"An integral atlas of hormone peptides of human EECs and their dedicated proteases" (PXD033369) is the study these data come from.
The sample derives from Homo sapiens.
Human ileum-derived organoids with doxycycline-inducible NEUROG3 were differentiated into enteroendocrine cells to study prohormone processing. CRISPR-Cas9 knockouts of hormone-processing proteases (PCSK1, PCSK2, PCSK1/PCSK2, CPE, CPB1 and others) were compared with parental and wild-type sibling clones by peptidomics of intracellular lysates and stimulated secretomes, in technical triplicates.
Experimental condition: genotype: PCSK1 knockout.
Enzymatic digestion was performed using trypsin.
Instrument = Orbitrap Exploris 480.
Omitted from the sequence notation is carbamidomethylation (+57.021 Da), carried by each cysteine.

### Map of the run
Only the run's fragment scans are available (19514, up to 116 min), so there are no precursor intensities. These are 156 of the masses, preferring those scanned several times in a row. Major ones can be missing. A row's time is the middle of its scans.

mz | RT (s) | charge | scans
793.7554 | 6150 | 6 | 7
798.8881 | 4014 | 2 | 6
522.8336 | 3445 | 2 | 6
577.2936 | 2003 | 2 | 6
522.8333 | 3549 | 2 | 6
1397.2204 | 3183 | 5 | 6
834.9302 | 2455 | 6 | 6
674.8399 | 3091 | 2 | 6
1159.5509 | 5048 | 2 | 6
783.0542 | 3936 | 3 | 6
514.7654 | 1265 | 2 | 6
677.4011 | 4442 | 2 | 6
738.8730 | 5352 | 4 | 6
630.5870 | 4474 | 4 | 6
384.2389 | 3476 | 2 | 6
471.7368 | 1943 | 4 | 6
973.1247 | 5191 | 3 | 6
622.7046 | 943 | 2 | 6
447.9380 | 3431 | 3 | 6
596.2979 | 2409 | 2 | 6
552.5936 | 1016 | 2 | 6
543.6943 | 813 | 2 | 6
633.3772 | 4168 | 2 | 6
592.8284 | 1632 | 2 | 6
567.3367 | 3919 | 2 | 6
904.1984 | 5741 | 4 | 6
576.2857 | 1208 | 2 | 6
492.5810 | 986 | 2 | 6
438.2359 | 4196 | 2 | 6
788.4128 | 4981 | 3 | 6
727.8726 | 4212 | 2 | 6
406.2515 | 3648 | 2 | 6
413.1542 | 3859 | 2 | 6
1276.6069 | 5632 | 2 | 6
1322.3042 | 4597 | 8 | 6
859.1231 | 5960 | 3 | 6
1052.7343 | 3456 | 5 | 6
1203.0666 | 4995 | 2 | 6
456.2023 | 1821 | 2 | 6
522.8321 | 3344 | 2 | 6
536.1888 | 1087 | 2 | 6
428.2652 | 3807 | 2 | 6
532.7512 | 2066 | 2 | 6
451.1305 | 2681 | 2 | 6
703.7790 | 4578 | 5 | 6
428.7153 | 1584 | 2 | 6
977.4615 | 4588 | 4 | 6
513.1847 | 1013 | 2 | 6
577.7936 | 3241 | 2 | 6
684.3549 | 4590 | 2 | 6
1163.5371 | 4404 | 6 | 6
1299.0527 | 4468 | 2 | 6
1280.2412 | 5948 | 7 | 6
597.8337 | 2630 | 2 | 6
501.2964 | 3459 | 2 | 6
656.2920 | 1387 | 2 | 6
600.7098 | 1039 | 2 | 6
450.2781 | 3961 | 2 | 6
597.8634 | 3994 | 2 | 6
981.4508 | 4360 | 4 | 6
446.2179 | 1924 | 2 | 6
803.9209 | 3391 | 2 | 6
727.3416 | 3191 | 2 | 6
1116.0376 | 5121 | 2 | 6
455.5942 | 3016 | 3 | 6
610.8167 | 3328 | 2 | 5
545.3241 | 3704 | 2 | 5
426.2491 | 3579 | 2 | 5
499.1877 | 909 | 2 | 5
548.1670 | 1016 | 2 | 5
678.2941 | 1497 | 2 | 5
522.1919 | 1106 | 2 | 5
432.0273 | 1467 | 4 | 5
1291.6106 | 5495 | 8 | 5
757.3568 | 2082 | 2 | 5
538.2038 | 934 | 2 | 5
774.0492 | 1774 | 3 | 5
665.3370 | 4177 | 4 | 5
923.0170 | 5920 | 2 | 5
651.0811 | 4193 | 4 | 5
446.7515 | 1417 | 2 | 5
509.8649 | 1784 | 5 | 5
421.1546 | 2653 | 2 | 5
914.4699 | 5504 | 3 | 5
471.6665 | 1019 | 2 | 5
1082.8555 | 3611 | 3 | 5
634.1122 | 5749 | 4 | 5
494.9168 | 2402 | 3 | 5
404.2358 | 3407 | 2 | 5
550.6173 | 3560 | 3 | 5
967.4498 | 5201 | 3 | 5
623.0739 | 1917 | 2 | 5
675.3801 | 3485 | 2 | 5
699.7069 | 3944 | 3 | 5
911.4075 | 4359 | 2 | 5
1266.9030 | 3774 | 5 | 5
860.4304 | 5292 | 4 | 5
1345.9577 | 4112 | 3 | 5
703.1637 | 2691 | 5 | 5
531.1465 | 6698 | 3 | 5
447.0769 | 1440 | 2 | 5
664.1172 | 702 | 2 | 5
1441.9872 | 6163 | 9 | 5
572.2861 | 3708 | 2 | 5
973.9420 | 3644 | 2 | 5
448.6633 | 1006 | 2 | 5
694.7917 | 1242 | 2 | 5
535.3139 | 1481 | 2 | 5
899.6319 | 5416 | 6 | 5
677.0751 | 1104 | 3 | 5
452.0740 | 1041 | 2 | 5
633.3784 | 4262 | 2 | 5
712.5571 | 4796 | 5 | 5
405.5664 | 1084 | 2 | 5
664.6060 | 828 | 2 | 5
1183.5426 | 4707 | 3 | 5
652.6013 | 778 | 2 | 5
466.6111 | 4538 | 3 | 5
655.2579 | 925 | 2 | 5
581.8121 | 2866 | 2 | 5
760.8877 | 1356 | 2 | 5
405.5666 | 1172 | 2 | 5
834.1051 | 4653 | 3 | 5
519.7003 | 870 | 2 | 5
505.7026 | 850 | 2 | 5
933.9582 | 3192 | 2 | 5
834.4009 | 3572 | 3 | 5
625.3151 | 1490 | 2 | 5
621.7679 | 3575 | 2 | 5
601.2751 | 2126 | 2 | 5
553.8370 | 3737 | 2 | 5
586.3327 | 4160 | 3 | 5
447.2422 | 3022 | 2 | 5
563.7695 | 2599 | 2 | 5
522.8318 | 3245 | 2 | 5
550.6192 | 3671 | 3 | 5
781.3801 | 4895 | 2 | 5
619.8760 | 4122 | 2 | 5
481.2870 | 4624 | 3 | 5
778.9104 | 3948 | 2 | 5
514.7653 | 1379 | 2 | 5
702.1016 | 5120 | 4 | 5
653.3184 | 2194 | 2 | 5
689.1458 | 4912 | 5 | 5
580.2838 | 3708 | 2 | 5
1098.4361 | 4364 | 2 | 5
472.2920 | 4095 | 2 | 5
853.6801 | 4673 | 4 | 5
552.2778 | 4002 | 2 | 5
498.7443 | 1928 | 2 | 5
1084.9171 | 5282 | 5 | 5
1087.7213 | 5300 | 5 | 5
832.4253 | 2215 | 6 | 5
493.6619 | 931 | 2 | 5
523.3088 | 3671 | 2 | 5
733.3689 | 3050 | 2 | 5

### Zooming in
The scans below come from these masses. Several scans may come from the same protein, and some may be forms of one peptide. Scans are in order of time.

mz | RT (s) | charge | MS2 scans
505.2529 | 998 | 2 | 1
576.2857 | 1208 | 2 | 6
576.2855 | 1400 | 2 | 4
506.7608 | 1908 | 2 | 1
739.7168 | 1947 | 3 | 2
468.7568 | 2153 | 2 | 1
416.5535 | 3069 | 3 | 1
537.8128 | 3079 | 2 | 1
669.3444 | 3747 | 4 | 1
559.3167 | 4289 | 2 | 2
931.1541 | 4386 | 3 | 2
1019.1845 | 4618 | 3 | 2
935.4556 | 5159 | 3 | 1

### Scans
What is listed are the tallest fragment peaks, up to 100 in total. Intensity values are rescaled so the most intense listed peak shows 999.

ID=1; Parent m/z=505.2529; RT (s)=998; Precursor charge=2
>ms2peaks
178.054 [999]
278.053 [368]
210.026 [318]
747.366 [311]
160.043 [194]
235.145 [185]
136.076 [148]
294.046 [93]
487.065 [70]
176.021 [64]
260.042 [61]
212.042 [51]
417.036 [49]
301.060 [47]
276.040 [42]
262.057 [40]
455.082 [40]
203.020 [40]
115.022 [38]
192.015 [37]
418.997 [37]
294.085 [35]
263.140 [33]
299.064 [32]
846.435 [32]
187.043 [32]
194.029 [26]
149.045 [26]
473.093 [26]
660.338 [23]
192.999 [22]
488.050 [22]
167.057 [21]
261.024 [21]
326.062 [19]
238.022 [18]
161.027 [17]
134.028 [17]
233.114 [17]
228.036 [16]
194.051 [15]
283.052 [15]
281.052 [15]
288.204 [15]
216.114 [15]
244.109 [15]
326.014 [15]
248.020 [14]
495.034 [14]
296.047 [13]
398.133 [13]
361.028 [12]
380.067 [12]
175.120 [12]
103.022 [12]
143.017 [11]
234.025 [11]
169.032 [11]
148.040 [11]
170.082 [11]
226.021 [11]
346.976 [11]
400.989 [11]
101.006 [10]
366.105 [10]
Fragment annotation: 175.12 is y1; 288.20 is y2; 660.34 is y5; 747.37 is y6; 846.44 is y7; 263.14 is b2; 235.15 is a2; 136.08 is immonium Y
Matches: {"YVSNEELR": "65%"}
From: Elongation factor 1-gamma (EEF1G, P26641), if the peptide is right

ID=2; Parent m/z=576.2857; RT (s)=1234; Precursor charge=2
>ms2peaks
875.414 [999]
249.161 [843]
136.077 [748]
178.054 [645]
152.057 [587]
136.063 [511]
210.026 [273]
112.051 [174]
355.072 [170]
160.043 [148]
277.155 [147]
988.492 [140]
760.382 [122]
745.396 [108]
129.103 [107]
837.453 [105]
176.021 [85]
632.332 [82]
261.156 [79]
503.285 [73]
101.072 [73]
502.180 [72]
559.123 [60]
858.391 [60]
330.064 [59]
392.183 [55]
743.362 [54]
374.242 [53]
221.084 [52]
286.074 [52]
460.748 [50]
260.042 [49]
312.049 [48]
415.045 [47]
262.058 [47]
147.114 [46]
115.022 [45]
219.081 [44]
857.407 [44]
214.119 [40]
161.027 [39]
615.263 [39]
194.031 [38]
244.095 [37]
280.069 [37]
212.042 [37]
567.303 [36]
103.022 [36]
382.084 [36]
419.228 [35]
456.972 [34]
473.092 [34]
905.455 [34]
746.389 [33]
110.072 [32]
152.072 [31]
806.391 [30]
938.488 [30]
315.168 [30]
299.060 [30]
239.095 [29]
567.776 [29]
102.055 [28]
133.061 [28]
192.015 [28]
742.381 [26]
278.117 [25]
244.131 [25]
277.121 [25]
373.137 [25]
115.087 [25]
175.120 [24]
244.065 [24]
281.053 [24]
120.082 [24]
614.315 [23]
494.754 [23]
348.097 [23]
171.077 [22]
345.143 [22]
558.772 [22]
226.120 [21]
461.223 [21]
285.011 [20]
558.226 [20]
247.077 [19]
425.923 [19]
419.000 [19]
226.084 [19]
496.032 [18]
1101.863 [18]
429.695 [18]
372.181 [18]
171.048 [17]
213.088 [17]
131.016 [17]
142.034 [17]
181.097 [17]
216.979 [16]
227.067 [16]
Fragment annotation: 147.11 is y1; 261.16 is y2; 374.24 is y3; 503.29 is y4; 632.33 is y5; 760.38 is y6; 875.41 is y7; 988.49 is y8; 494.75 is y8²⁺; 277.16 is b2; 392.18 is b3; 129.10 is y1-H2O; 244.13 is y2-NH3; 614.32 is y5-H2O; 742.38 is y6-H2O; 743.36 is y6-NH3; 372.18 is y6-NH3²⁺; 857.41 is y7-H2O; 858.39 is y7-NH3; 429.70 is y7-NH3²⁺; 249.16 is a2; 567.78 is precursor-NH3²⁺; 244.10 is DQ internal; 373.14 is DQE internal; 502.18 is DQEE internal; 101.07 is immonium Q; 102.06 is immonium E; 136.08 is immonium Y
Matches: {"YIDQEELNK": "99%"}
From: Heat shock protein HSP 90-beta (HSP90AB1, P08238) (or a close relative)

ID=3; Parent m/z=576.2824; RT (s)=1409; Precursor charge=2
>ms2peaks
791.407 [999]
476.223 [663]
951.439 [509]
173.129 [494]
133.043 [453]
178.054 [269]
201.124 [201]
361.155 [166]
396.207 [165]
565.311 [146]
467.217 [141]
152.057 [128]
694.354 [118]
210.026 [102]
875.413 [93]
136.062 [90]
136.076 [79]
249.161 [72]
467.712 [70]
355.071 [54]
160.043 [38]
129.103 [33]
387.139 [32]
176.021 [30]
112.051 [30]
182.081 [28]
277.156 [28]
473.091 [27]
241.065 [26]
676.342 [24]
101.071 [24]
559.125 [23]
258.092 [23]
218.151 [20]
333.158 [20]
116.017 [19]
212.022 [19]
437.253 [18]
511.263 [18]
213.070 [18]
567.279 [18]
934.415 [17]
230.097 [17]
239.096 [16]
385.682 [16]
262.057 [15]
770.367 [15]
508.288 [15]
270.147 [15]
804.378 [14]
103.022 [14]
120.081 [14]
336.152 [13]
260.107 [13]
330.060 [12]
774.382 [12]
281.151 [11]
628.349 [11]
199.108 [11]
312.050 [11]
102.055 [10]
Fragment annotation: 182.08 is y1; 281.15 is y2; 437.25 is y3; 508.29 is y4; 565.31 is y5; 694.35 is y6; 791.41 is y7; 396.21 is y7²⁺; 951.44 is y8; 476.22 is y8²⁺; 201.12 is b2; 361.16 is b3; 676.34 is y6-H2O; 774.38 is y7-NH3; 934.42 is y8-NH3; 467.22 is y8-H2O²⁺; 467.71 is y8-NH3²⁺; 173.13 is a2; 333.16 is a3; 567.28 is precursor-H2O²⁺; 230.10 is CP-CO internal; 258.09 is CP internal; 260.11 is VC internal; 511.26 is PEGAR internal; 102.06 is immonium E; 133.04 is immonium C(cam); 136.08 is immonium Y
Matches: {"TVCPEGARVY": "99%"}
From: Epidermal growth factor receptor kinase substrate 8 (EPS8, Q12929)

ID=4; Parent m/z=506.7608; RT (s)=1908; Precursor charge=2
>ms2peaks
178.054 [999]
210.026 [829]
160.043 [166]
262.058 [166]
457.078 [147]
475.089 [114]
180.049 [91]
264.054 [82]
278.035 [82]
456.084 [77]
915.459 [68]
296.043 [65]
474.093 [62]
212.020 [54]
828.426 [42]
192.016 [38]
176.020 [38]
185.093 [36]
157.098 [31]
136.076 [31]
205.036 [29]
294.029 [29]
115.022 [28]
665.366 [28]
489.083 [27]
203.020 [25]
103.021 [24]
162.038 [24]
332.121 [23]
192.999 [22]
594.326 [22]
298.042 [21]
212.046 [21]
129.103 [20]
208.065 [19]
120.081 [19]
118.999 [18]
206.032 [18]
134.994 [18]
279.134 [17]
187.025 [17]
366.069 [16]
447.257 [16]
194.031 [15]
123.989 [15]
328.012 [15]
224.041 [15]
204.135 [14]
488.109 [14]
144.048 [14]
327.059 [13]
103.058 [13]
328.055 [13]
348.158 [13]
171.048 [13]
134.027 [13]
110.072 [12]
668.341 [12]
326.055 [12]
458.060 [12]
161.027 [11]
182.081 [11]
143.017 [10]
Fragment annotation: 204.14 is y2; 447.26 is y5; 594.33 is y6; 665.37 is y7; 828.43 is y8; 915.46 is y9; 185.09 is b2; 348.16 is b3; 129.10 is y1-H2O; 157.10 is a2; 120.08 is immonium F; 136.08 is immonium Y
Matches: {"PSYAFGSVGK": "90%"}
From: Peptidyl-prolyl cis-trans isomerase FKBP4 (FKBP4, Q02790)

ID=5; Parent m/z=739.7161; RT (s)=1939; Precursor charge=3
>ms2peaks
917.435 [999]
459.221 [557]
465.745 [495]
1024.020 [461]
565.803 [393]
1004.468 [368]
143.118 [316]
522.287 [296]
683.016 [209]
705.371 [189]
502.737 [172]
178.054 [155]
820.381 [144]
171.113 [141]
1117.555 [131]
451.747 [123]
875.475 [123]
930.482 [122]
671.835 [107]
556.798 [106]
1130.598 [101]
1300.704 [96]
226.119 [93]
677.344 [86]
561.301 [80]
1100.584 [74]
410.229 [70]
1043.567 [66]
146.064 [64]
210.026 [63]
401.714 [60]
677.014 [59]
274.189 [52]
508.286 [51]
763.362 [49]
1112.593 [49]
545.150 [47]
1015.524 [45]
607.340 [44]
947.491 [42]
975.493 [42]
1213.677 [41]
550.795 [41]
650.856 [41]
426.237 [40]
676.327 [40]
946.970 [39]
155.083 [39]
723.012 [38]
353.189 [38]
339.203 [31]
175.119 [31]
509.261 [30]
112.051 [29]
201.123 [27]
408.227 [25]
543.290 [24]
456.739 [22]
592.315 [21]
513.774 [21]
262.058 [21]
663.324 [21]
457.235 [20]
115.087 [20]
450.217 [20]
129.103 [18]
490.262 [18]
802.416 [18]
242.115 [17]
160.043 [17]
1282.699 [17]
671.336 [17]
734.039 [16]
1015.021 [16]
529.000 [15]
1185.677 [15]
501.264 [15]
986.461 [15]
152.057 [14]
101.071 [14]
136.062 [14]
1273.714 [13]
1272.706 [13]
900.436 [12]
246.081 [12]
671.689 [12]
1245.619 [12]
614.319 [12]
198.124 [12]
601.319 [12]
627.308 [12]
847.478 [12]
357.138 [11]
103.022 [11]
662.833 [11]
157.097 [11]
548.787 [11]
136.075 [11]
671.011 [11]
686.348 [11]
Fragment annotation: 175.12 is y1; 274.19 is y2; 490.26 is y4; 561.30 is y5; 676.33 is y6; 763.36 is y7; 820.38 is y8; 917.44 is y9; 459.22 is y9²⁺; 1004.47 is y10; 502.74 is y10²⁺; 1117.56 is y11; 1245.62 is y12; 671.84 is y13²⁺; 946.97 is y18²⁺; 975.49 is y19²⁺; 1024.02 is y20²⁺; 683.02 is y20³⁺; 171.11 is b2; 875.48 is b9; 1100.58 is b11; 550.80 is b11²⁺; 1213.68 is b12; 607.34 is b12²⁺; 1300.70 is b13; 650.86 is b13²⁺; 543.29 is y5-H2O; 450.22 is y9-H2O²⁺; 986.46 is y10-H2O; 662.83 is y13-H2O²⁺; 663.32 is y13-NH3²⁺; 1015.02 is y20-H2O²⁺; 1282.70 is b13-H2O; 143.12 is a2; 847.48 is a9; 1185.68 is a12; 1272.71 is a13; 734.04 is precursor-NH3³⁺; 155.08 is PG internal; 198.12 is PQ-CO internal; 201.12 is LS internal; 226.12 is PQ internal; 242.12 is SPG internal; 339.20 is PQL internal; 426.24 is PQLS internal; 101.07 is immonium Q; 1273.71 is a13 M+1
Matches: {"AVPGPRAPEPQLSPGSDASEVR": "99%"}
From: Epidermal growth factor receptor kinase substrate 8-like protein 1 (EPS8L1, Q8TE68)

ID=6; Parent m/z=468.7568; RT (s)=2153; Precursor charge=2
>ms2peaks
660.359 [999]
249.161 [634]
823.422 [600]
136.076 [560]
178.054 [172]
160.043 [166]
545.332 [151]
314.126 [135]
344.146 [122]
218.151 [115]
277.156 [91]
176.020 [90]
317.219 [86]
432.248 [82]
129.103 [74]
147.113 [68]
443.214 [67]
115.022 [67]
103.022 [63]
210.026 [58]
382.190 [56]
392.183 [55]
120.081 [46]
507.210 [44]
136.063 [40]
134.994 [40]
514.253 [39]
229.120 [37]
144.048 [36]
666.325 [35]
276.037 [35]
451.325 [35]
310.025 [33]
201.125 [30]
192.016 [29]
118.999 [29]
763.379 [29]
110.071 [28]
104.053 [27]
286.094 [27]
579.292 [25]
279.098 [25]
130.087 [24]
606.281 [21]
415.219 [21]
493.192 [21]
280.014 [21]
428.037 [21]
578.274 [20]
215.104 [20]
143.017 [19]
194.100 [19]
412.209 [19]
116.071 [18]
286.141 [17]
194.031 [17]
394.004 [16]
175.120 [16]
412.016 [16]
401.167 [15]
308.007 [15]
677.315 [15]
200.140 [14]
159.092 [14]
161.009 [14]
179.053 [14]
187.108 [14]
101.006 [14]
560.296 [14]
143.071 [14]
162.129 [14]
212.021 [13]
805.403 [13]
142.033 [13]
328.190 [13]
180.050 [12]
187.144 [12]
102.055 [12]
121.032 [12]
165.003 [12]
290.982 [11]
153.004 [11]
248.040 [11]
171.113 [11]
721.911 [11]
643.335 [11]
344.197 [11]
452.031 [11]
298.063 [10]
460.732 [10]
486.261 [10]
Fragment annotation: 147.11 is y1; 218.15 is y2; 317.22 is y3; 432.25 is y4; 545.33 is y5; 660.36 is y6; 823.42 is y7; 277.16 is b2; 392.18 is b3; 129.10 is y1-H2O; 130.09 is y1-NH3; 200.14 is y2-H2O; 201.13 is y2-NH3; 415.22 is y4-NH3; 643.34 is y6-NH3; 249.16 is a2; 171.11 is VA internal; 187.11 is DV-CO internal; 215.10 is DV internal; 229.12 is DI internal; 279.10 is YD internal; 286.14 is DVA internal; 328.19 is IDV internal; 344.15 is DID internal; 443.21 is DIDV internal; 507.21 is YDID internal; 136.08 is immonium Y
Matches: {"LYDIDVAK": "99%"}
From: Large ribosomal subunit protein uL23 (RPL23A, P62750)

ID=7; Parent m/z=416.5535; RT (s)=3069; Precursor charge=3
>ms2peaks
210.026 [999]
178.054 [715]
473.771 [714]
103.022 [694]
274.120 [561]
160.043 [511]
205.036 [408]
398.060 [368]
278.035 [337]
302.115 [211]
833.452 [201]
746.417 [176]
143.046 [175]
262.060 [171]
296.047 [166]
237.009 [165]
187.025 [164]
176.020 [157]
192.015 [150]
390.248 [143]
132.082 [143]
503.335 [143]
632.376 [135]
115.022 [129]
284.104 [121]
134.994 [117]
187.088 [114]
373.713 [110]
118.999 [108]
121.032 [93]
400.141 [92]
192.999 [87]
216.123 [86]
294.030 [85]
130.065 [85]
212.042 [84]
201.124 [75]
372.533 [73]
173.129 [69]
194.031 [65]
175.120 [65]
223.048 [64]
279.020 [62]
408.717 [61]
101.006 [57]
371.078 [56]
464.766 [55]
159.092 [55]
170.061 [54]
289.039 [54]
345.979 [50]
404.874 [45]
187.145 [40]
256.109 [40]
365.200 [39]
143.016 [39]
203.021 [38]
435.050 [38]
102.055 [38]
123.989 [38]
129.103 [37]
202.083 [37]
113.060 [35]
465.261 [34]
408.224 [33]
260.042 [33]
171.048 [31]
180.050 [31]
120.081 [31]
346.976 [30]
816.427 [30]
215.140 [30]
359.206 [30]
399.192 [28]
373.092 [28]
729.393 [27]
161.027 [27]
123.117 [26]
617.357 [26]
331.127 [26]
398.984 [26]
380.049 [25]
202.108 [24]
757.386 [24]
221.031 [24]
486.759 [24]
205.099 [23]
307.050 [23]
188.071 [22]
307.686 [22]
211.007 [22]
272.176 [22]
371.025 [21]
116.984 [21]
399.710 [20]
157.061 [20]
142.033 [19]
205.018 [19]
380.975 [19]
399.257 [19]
Fragment annotation: 175.12 is y1; 390.25 is y3; 503.34 is y4; 632.38 is y5; 746.42 is y6; 373.71 is y6²⁺; 833.45 is y7; 473.77 is y8²⁺; 302.12 is b2; 307.69 is y5-H2O²⁺; 729.39 is y6-NH3; 365.20 is y6-NH3²⁺; 816.43 is y7-NH3; 408.22 is y7-H2O²⁺; 408.72 is y7-NH3²⁺; 464.77 is y8-H2O²⁺; 465.26 is y8-NH3²⁺; 284.10 is b2-H2O; 274.12 is a2; 331.13 is SNE internal; 102.06 is immonium E; 159.09 is immonium W
Matches: {"DWLSNELSKR": "99%"}
From: ADP-ribosylation factor 4 (ARF4, P18085)

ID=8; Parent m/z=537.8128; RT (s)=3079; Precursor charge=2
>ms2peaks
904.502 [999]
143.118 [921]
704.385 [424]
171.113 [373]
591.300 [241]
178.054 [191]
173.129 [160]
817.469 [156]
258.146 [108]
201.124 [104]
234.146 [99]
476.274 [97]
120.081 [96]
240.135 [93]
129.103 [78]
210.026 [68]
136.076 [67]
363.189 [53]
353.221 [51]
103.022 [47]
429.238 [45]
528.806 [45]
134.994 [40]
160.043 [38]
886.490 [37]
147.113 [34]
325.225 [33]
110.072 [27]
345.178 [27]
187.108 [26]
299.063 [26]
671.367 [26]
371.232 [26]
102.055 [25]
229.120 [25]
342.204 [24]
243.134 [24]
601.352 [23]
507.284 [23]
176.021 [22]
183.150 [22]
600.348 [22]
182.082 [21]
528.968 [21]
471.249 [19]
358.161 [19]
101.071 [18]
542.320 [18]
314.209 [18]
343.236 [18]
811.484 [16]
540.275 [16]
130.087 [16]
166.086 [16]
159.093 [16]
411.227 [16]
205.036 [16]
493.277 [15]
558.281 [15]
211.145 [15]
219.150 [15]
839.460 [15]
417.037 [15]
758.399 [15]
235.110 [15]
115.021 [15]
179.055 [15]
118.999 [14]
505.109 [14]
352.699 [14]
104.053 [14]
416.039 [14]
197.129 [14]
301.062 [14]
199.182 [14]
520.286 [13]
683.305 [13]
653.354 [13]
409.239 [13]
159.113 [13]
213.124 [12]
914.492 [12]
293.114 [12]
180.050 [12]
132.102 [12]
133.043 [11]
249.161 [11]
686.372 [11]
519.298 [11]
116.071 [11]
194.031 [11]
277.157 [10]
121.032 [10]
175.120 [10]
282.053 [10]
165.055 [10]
Fragment annotation: 147.11 is y1; 234.15 is y2; 363.19 is y3; 476.27 is y4; 591.30 is y5; 704.39 is y6; 352.70 is y6²⁺; 817.47 is y7; 409.24 is y7²⁺; 904.50 is y8; 171.11 is b2; 258.15 is b3; 371.23 is b4; 129.10 is y1-H2O; 130.09 is y1-NH3; 345.18 is y3-H2O; 686.37 is y6-H2O; 886.49 is y8-H2O; 240.14 is b3-H2O; 353.22 is b4-H2O; 143.12 is a2; 343.24 is a4; 528.81 is precursor-H2O²⁺; 159.11 is VS-CO internal; 173.13 is SL-CO internal; 187.11 is VS internal; 201.12 is SL internal; 229.12 is ID internal; 243.13 is LE internal; 314.21 is SLI internal; 342.20 is LID internal; 358.16 is DLE internal; 429.24 is SLID internal; 471.25 is IDLE internal; 102.06 is immonium E
Matches: {"AVSLIDLESK": "99%"}
From: Epidermal growth factor receptor kinase substrate 8 (EPS8, Q12929)

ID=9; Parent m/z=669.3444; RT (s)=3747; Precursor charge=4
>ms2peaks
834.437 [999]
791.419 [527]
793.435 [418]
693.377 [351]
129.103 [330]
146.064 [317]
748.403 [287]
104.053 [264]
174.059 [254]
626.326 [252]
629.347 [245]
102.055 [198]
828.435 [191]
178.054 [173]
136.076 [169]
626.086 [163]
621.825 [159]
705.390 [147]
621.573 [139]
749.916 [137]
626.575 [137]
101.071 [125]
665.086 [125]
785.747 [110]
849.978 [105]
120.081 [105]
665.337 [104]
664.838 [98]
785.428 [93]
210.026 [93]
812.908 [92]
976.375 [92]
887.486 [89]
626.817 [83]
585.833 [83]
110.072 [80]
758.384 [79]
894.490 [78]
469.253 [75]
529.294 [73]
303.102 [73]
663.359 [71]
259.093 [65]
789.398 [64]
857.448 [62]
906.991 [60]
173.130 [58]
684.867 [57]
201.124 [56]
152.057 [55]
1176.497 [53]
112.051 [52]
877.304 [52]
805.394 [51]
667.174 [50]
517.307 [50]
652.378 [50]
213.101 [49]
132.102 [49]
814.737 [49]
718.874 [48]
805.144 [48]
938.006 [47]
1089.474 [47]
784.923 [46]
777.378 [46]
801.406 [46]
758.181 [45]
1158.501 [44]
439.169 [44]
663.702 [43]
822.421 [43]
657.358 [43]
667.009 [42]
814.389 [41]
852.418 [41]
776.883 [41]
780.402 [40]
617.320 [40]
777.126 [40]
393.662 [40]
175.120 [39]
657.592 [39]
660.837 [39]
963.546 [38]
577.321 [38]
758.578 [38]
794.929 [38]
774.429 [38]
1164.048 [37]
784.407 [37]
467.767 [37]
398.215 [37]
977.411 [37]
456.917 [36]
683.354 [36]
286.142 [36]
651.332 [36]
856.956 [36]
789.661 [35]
Fragment annotation: 175.12 is y1; 665.34 is y6; 467.77 is y8²⁺; 517.31 is y9²⁺; 585.83 is y10²⁺; 629.35 is y11²⁺; 693.38 is y12²⁺; 749.92 is y13²⁺; 793.44 is y14²⁺; 529.29 is y14³⁺; 849.98 is y15²⁺; 705.39 is y18³⁺; 748.40 is y19³⁺; 791.42 is y20³⁺; 834.44 is y21³⁺; 174.06 is b1; 303.10 is b2; 439.17 is b6²⁺; 1089.47 is b8; 1176.50 is b9; 577.32 is y10-NH3²⁺; 684.87 is y12-NH3²⁺; 784.92 is y14-NH3²⁺; 1158.50 is b9-H2O; 146.06 is a1; 664.84 is precursor-H2O⁴⁺; 665.09 is precursor-NH3⁴⁺; 173.13 is LS-CO internal; 201.12 is LS internal; 259.09 is EE internal; 101.07 is immonium Q; 102.06 is immonium E; 104.05 is immonium M; 110.07 is immonium H; 136.08 is immonium Y
Matches: {"[+42.0106]-MEEECRVLSIQSHVIRGYVGNR": "99%"}
From: Pyridoxal kinase (PDXK, O00764)

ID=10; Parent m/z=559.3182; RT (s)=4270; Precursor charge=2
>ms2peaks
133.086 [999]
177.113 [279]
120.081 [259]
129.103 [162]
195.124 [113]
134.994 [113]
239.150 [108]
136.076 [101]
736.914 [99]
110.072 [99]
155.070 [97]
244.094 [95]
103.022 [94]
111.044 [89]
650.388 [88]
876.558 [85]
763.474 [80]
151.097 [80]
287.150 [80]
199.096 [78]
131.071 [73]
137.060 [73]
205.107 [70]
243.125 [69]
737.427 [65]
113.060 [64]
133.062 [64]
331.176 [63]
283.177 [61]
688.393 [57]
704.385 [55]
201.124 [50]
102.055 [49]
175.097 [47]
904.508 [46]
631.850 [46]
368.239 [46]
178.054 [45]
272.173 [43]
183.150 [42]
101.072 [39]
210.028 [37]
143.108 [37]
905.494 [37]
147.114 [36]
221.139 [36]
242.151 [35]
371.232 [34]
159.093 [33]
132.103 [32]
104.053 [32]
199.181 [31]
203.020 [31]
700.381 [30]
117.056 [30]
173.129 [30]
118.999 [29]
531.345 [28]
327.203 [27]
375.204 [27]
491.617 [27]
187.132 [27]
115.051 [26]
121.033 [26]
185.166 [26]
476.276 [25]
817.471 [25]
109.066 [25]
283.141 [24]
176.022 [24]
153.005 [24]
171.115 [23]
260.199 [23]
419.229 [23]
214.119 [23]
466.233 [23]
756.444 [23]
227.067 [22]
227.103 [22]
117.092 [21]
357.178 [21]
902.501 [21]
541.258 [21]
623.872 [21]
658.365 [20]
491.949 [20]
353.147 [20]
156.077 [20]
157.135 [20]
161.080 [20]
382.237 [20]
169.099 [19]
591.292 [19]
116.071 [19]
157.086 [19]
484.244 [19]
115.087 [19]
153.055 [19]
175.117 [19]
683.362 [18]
Fragment annotation: 147.11 is y1; 476.28 is y4; 591.29 is y5; 704.39 is y6; 817.47 is y7; 904.51 is y8; 115.05 is b1; 214.12 is b2; 129.10 is y1-H2O; 287.15 is y5-H2O²⁺; 283.14 is b3-H2O; 737.43 is b7-H2O; 102.06 is immonium E
Matches: {"[+43.0058]-AVSLIDLESK": "40%"}
From: Epidermal growth factor receptor kinase substrate 8 (EPS8, Q12929), if the peptide is right

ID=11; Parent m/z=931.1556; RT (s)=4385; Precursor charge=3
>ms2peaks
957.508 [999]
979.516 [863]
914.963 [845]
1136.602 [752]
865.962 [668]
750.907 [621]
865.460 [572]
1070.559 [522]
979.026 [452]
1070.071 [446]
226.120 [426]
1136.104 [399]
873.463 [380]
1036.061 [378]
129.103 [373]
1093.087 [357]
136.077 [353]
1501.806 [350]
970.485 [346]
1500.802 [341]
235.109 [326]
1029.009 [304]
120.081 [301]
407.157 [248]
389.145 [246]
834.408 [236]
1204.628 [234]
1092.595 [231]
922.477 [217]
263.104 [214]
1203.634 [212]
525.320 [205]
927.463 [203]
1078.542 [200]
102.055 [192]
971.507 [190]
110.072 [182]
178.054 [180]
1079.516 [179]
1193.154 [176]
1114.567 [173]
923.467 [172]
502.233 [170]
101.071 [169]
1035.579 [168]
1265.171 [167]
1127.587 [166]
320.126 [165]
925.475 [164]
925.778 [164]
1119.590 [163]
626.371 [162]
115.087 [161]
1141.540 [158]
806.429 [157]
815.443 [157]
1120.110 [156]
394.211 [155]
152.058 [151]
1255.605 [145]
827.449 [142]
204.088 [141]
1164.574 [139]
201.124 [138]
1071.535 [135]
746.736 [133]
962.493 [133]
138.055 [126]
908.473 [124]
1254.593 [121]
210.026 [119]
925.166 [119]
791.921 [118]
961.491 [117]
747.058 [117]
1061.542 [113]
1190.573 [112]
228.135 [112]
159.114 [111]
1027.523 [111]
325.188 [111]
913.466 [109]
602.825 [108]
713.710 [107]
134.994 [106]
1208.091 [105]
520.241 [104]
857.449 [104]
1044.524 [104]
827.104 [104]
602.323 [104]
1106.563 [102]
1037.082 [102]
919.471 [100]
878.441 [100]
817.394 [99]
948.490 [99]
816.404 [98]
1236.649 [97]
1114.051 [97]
Fragment annotation: nothing assigned
Matches: none found

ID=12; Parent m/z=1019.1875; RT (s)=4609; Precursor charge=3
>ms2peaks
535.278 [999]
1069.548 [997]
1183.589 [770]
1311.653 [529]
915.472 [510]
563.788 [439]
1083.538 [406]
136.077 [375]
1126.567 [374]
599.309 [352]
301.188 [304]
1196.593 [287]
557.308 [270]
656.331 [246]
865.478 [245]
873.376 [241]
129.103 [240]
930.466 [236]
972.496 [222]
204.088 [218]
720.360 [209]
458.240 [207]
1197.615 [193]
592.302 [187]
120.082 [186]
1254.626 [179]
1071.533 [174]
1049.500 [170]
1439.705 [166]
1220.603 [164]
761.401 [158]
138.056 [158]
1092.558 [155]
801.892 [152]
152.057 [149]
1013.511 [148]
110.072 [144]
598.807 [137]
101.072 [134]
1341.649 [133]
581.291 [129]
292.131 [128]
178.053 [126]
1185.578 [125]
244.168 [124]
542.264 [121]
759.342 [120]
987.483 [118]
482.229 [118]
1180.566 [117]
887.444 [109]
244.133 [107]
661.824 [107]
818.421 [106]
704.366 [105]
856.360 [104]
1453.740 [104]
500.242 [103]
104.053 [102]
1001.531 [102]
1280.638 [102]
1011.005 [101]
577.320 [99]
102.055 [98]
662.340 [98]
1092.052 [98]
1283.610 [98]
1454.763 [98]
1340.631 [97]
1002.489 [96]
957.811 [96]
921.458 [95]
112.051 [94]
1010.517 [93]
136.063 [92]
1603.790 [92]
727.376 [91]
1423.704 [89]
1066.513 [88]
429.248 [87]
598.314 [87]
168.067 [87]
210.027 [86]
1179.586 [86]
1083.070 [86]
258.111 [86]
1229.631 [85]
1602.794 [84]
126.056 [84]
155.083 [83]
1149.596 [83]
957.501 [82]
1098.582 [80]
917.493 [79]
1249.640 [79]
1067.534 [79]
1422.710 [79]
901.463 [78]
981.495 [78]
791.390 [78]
Fragment annotation: 244.17 is y2; 301.19 is y3; 429.25 is y4; 557.31 is y6; 704.37 is y7; 761.40 is y8; 818.42 is y9; 915.47 is y10; 458.24 is y10²⁺; 972.50 is y11; 1069.55 is y12; 535.28 is y12²⁺; 1126.57 is y13; 563.79 is y13²⁺; 1183.59 is y14; 592.30 is y14²⁺; 1254.63 is y15; 1311.65 is y16; 656.33 is y16²⁺; 1439.71 is y17; 720.36 is y17²⁺; 1602.79 is y18; 801.89 is y18²⁺; 930.47 is y21²⁺; 500.24 is b4; 599.31 is b5; 759.34 is b6; 873.38 is b7; 1196.59 is b10; 1453.74 is b13; 129.10 is y1-H2O; 921.46 is y21-H2O²⁺; 1083.07 is y24-H2O²⁺; 1220.60 is y26-NH3²⁺; 482.23 is b4-H2O; 581.29 is b5-H2O; 856.36 is b7-NH3; 1179.59 is b10-NH3; 102.06 is a1; 1013.51 is precursor-NH3³⁺; 155.08 is GP internal; 258.11 is EQ internal; 292.13 is YQ internal; 101.07 is immonium Q; 120.08 is immonium F; 136.08 is immonium Y; 1603.79 is y18 M+1
Matches: {"ELEQVCNPIISGLYQGAGGPGPGGFGAQGPK": "99%"}
From: Heat shock 70 kDa protein 1A (HSPA1A, P0DMV8)

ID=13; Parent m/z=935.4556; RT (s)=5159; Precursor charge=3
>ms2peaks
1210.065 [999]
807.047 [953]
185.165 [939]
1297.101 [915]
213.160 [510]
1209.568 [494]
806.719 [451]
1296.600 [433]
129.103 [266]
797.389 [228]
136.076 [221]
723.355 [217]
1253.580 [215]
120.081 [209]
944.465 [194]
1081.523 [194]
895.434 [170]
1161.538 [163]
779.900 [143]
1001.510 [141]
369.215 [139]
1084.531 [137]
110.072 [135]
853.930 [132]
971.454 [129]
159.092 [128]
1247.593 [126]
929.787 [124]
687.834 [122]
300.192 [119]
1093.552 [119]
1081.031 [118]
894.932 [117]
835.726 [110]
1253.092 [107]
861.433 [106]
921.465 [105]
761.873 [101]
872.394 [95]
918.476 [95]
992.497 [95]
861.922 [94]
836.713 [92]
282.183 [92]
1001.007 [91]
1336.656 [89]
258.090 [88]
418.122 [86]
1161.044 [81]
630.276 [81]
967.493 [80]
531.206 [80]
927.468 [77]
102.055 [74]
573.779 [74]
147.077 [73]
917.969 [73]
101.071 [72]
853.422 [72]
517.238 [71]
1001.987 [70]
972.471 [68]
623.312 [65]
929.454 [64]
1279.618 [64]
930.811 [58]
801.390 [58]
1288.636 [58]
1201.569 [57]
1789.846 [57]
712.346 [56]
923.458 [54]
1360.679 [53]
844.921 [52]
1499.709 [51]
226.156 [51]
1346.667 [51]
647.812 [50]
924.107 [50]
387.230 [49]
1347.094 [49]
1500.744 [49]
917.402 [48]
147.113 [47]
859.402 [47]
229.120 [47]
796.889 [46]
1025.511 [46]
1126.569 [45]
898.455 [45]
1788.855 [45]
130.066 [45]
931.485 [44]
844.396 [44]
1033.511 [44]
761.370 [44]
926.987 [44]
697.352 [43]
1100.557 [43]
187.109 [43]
Fragment annotation: 147.11 is y1; 921.47 is y7; 992.50 is y8; 1093.55 is y9; 1279.62 is y10; 1336.66 is y11; 1499.71 is y12; 844.40 is y14²⁺; 1788.86 is y15; 894.93 is y15²⁺; 944.47 is y16²⁺; 1001.01 is y17²⁺; 1081.03 is y18²⁺; 1161.04 is y19²⁺; 1209.57 is y20²⁺; 1253.09 is y21²⁺; 835.73 is y21³⁺; 1296.60 is y22²⁺; 213.16 is b2; 300.19 is b3; 387.23 is b4; 129.10 is y1-H2O; 282.18 is b3-H2O; 369.22 is b4-H2O; 185.17 is a2; 929.45 is precursor-H2O³⁺; 929.79 is precursor-NH3³⁺; 418.12 is PCC internal; 531.21 is PCCI internal; 630.28 is PCCIV internal; 102.06 is immonium E; 136.08 is immonium Y; 159.09 is immonium W; 895.43 is y15²⁺ M+1; 1001.51 is y17²⁺ M+1; 1161.54 is y19²⁺ M+1; 1210.07 is y20²⁺ M+1; 1297.10 is y22²⁺ M+1; 1789.85 is y15 M+1
Matches: {"LVSSPCCIVTSTYGWTANMERIMK": "99%"}
From: Heat shock protein HSP 90-beta (HSP90AB1, P08238)

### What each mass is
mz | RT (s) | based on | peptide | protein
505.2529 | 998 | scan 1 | YVSNEELR (uncertain) | EEF1G, if the peptide is right
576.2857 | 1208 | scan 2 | YIDQEELNK | HSP90AB1 (or a close relative)
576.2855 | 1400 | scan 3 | TVCPEGARVY | EPS8
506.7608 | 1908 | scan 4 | PSYAFGSVGK | FKBP4
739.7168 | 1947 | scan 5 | AVPGPRAPEPQLSPGSDASEVR | EPS8L1
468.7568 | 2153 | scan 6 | LYDIDVAK | RPL23A
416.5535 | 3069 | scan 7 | DWLSNELSKR | ARF4
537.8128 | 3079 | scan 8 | AVSLIDLESK | EPS8
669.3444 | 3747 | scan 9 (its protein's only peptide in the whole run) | [+42.0106]-MEEECRVLSIQSHVIRGYVGNR | PDXK (rests on one peptide)
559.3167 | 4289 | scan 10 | [+43.0058]-AVSLIDLESK (only a guess) | EPS8, if the peptide is right
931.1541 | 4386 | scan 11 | not assigned | -
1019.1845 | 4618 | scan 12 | ELEQVCNPIISGLYQGAGGPGPGGFGAQGPK | HSPA1A
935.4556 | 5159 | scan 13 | LVSSPCCIVTSTYGWTANMERIMK | HSP90AB1

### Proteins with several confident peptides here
- Scans 2 and 13: 2 peptides of Heat shock protein HSP 90-beta (HSP90AB1, P08238). These scans cover residues 276-284 and 584-607 of its 724 residues. 1 of the peptides could also come from a close relative.
- Scans 3 and 8: 2 peptides of Epidermal growth factor receptor kinase substrate 8 (EPS8, Q12929). These scans cover residues 113-122 and 765-774 of its 822 residues. Scan 10 may belong here too.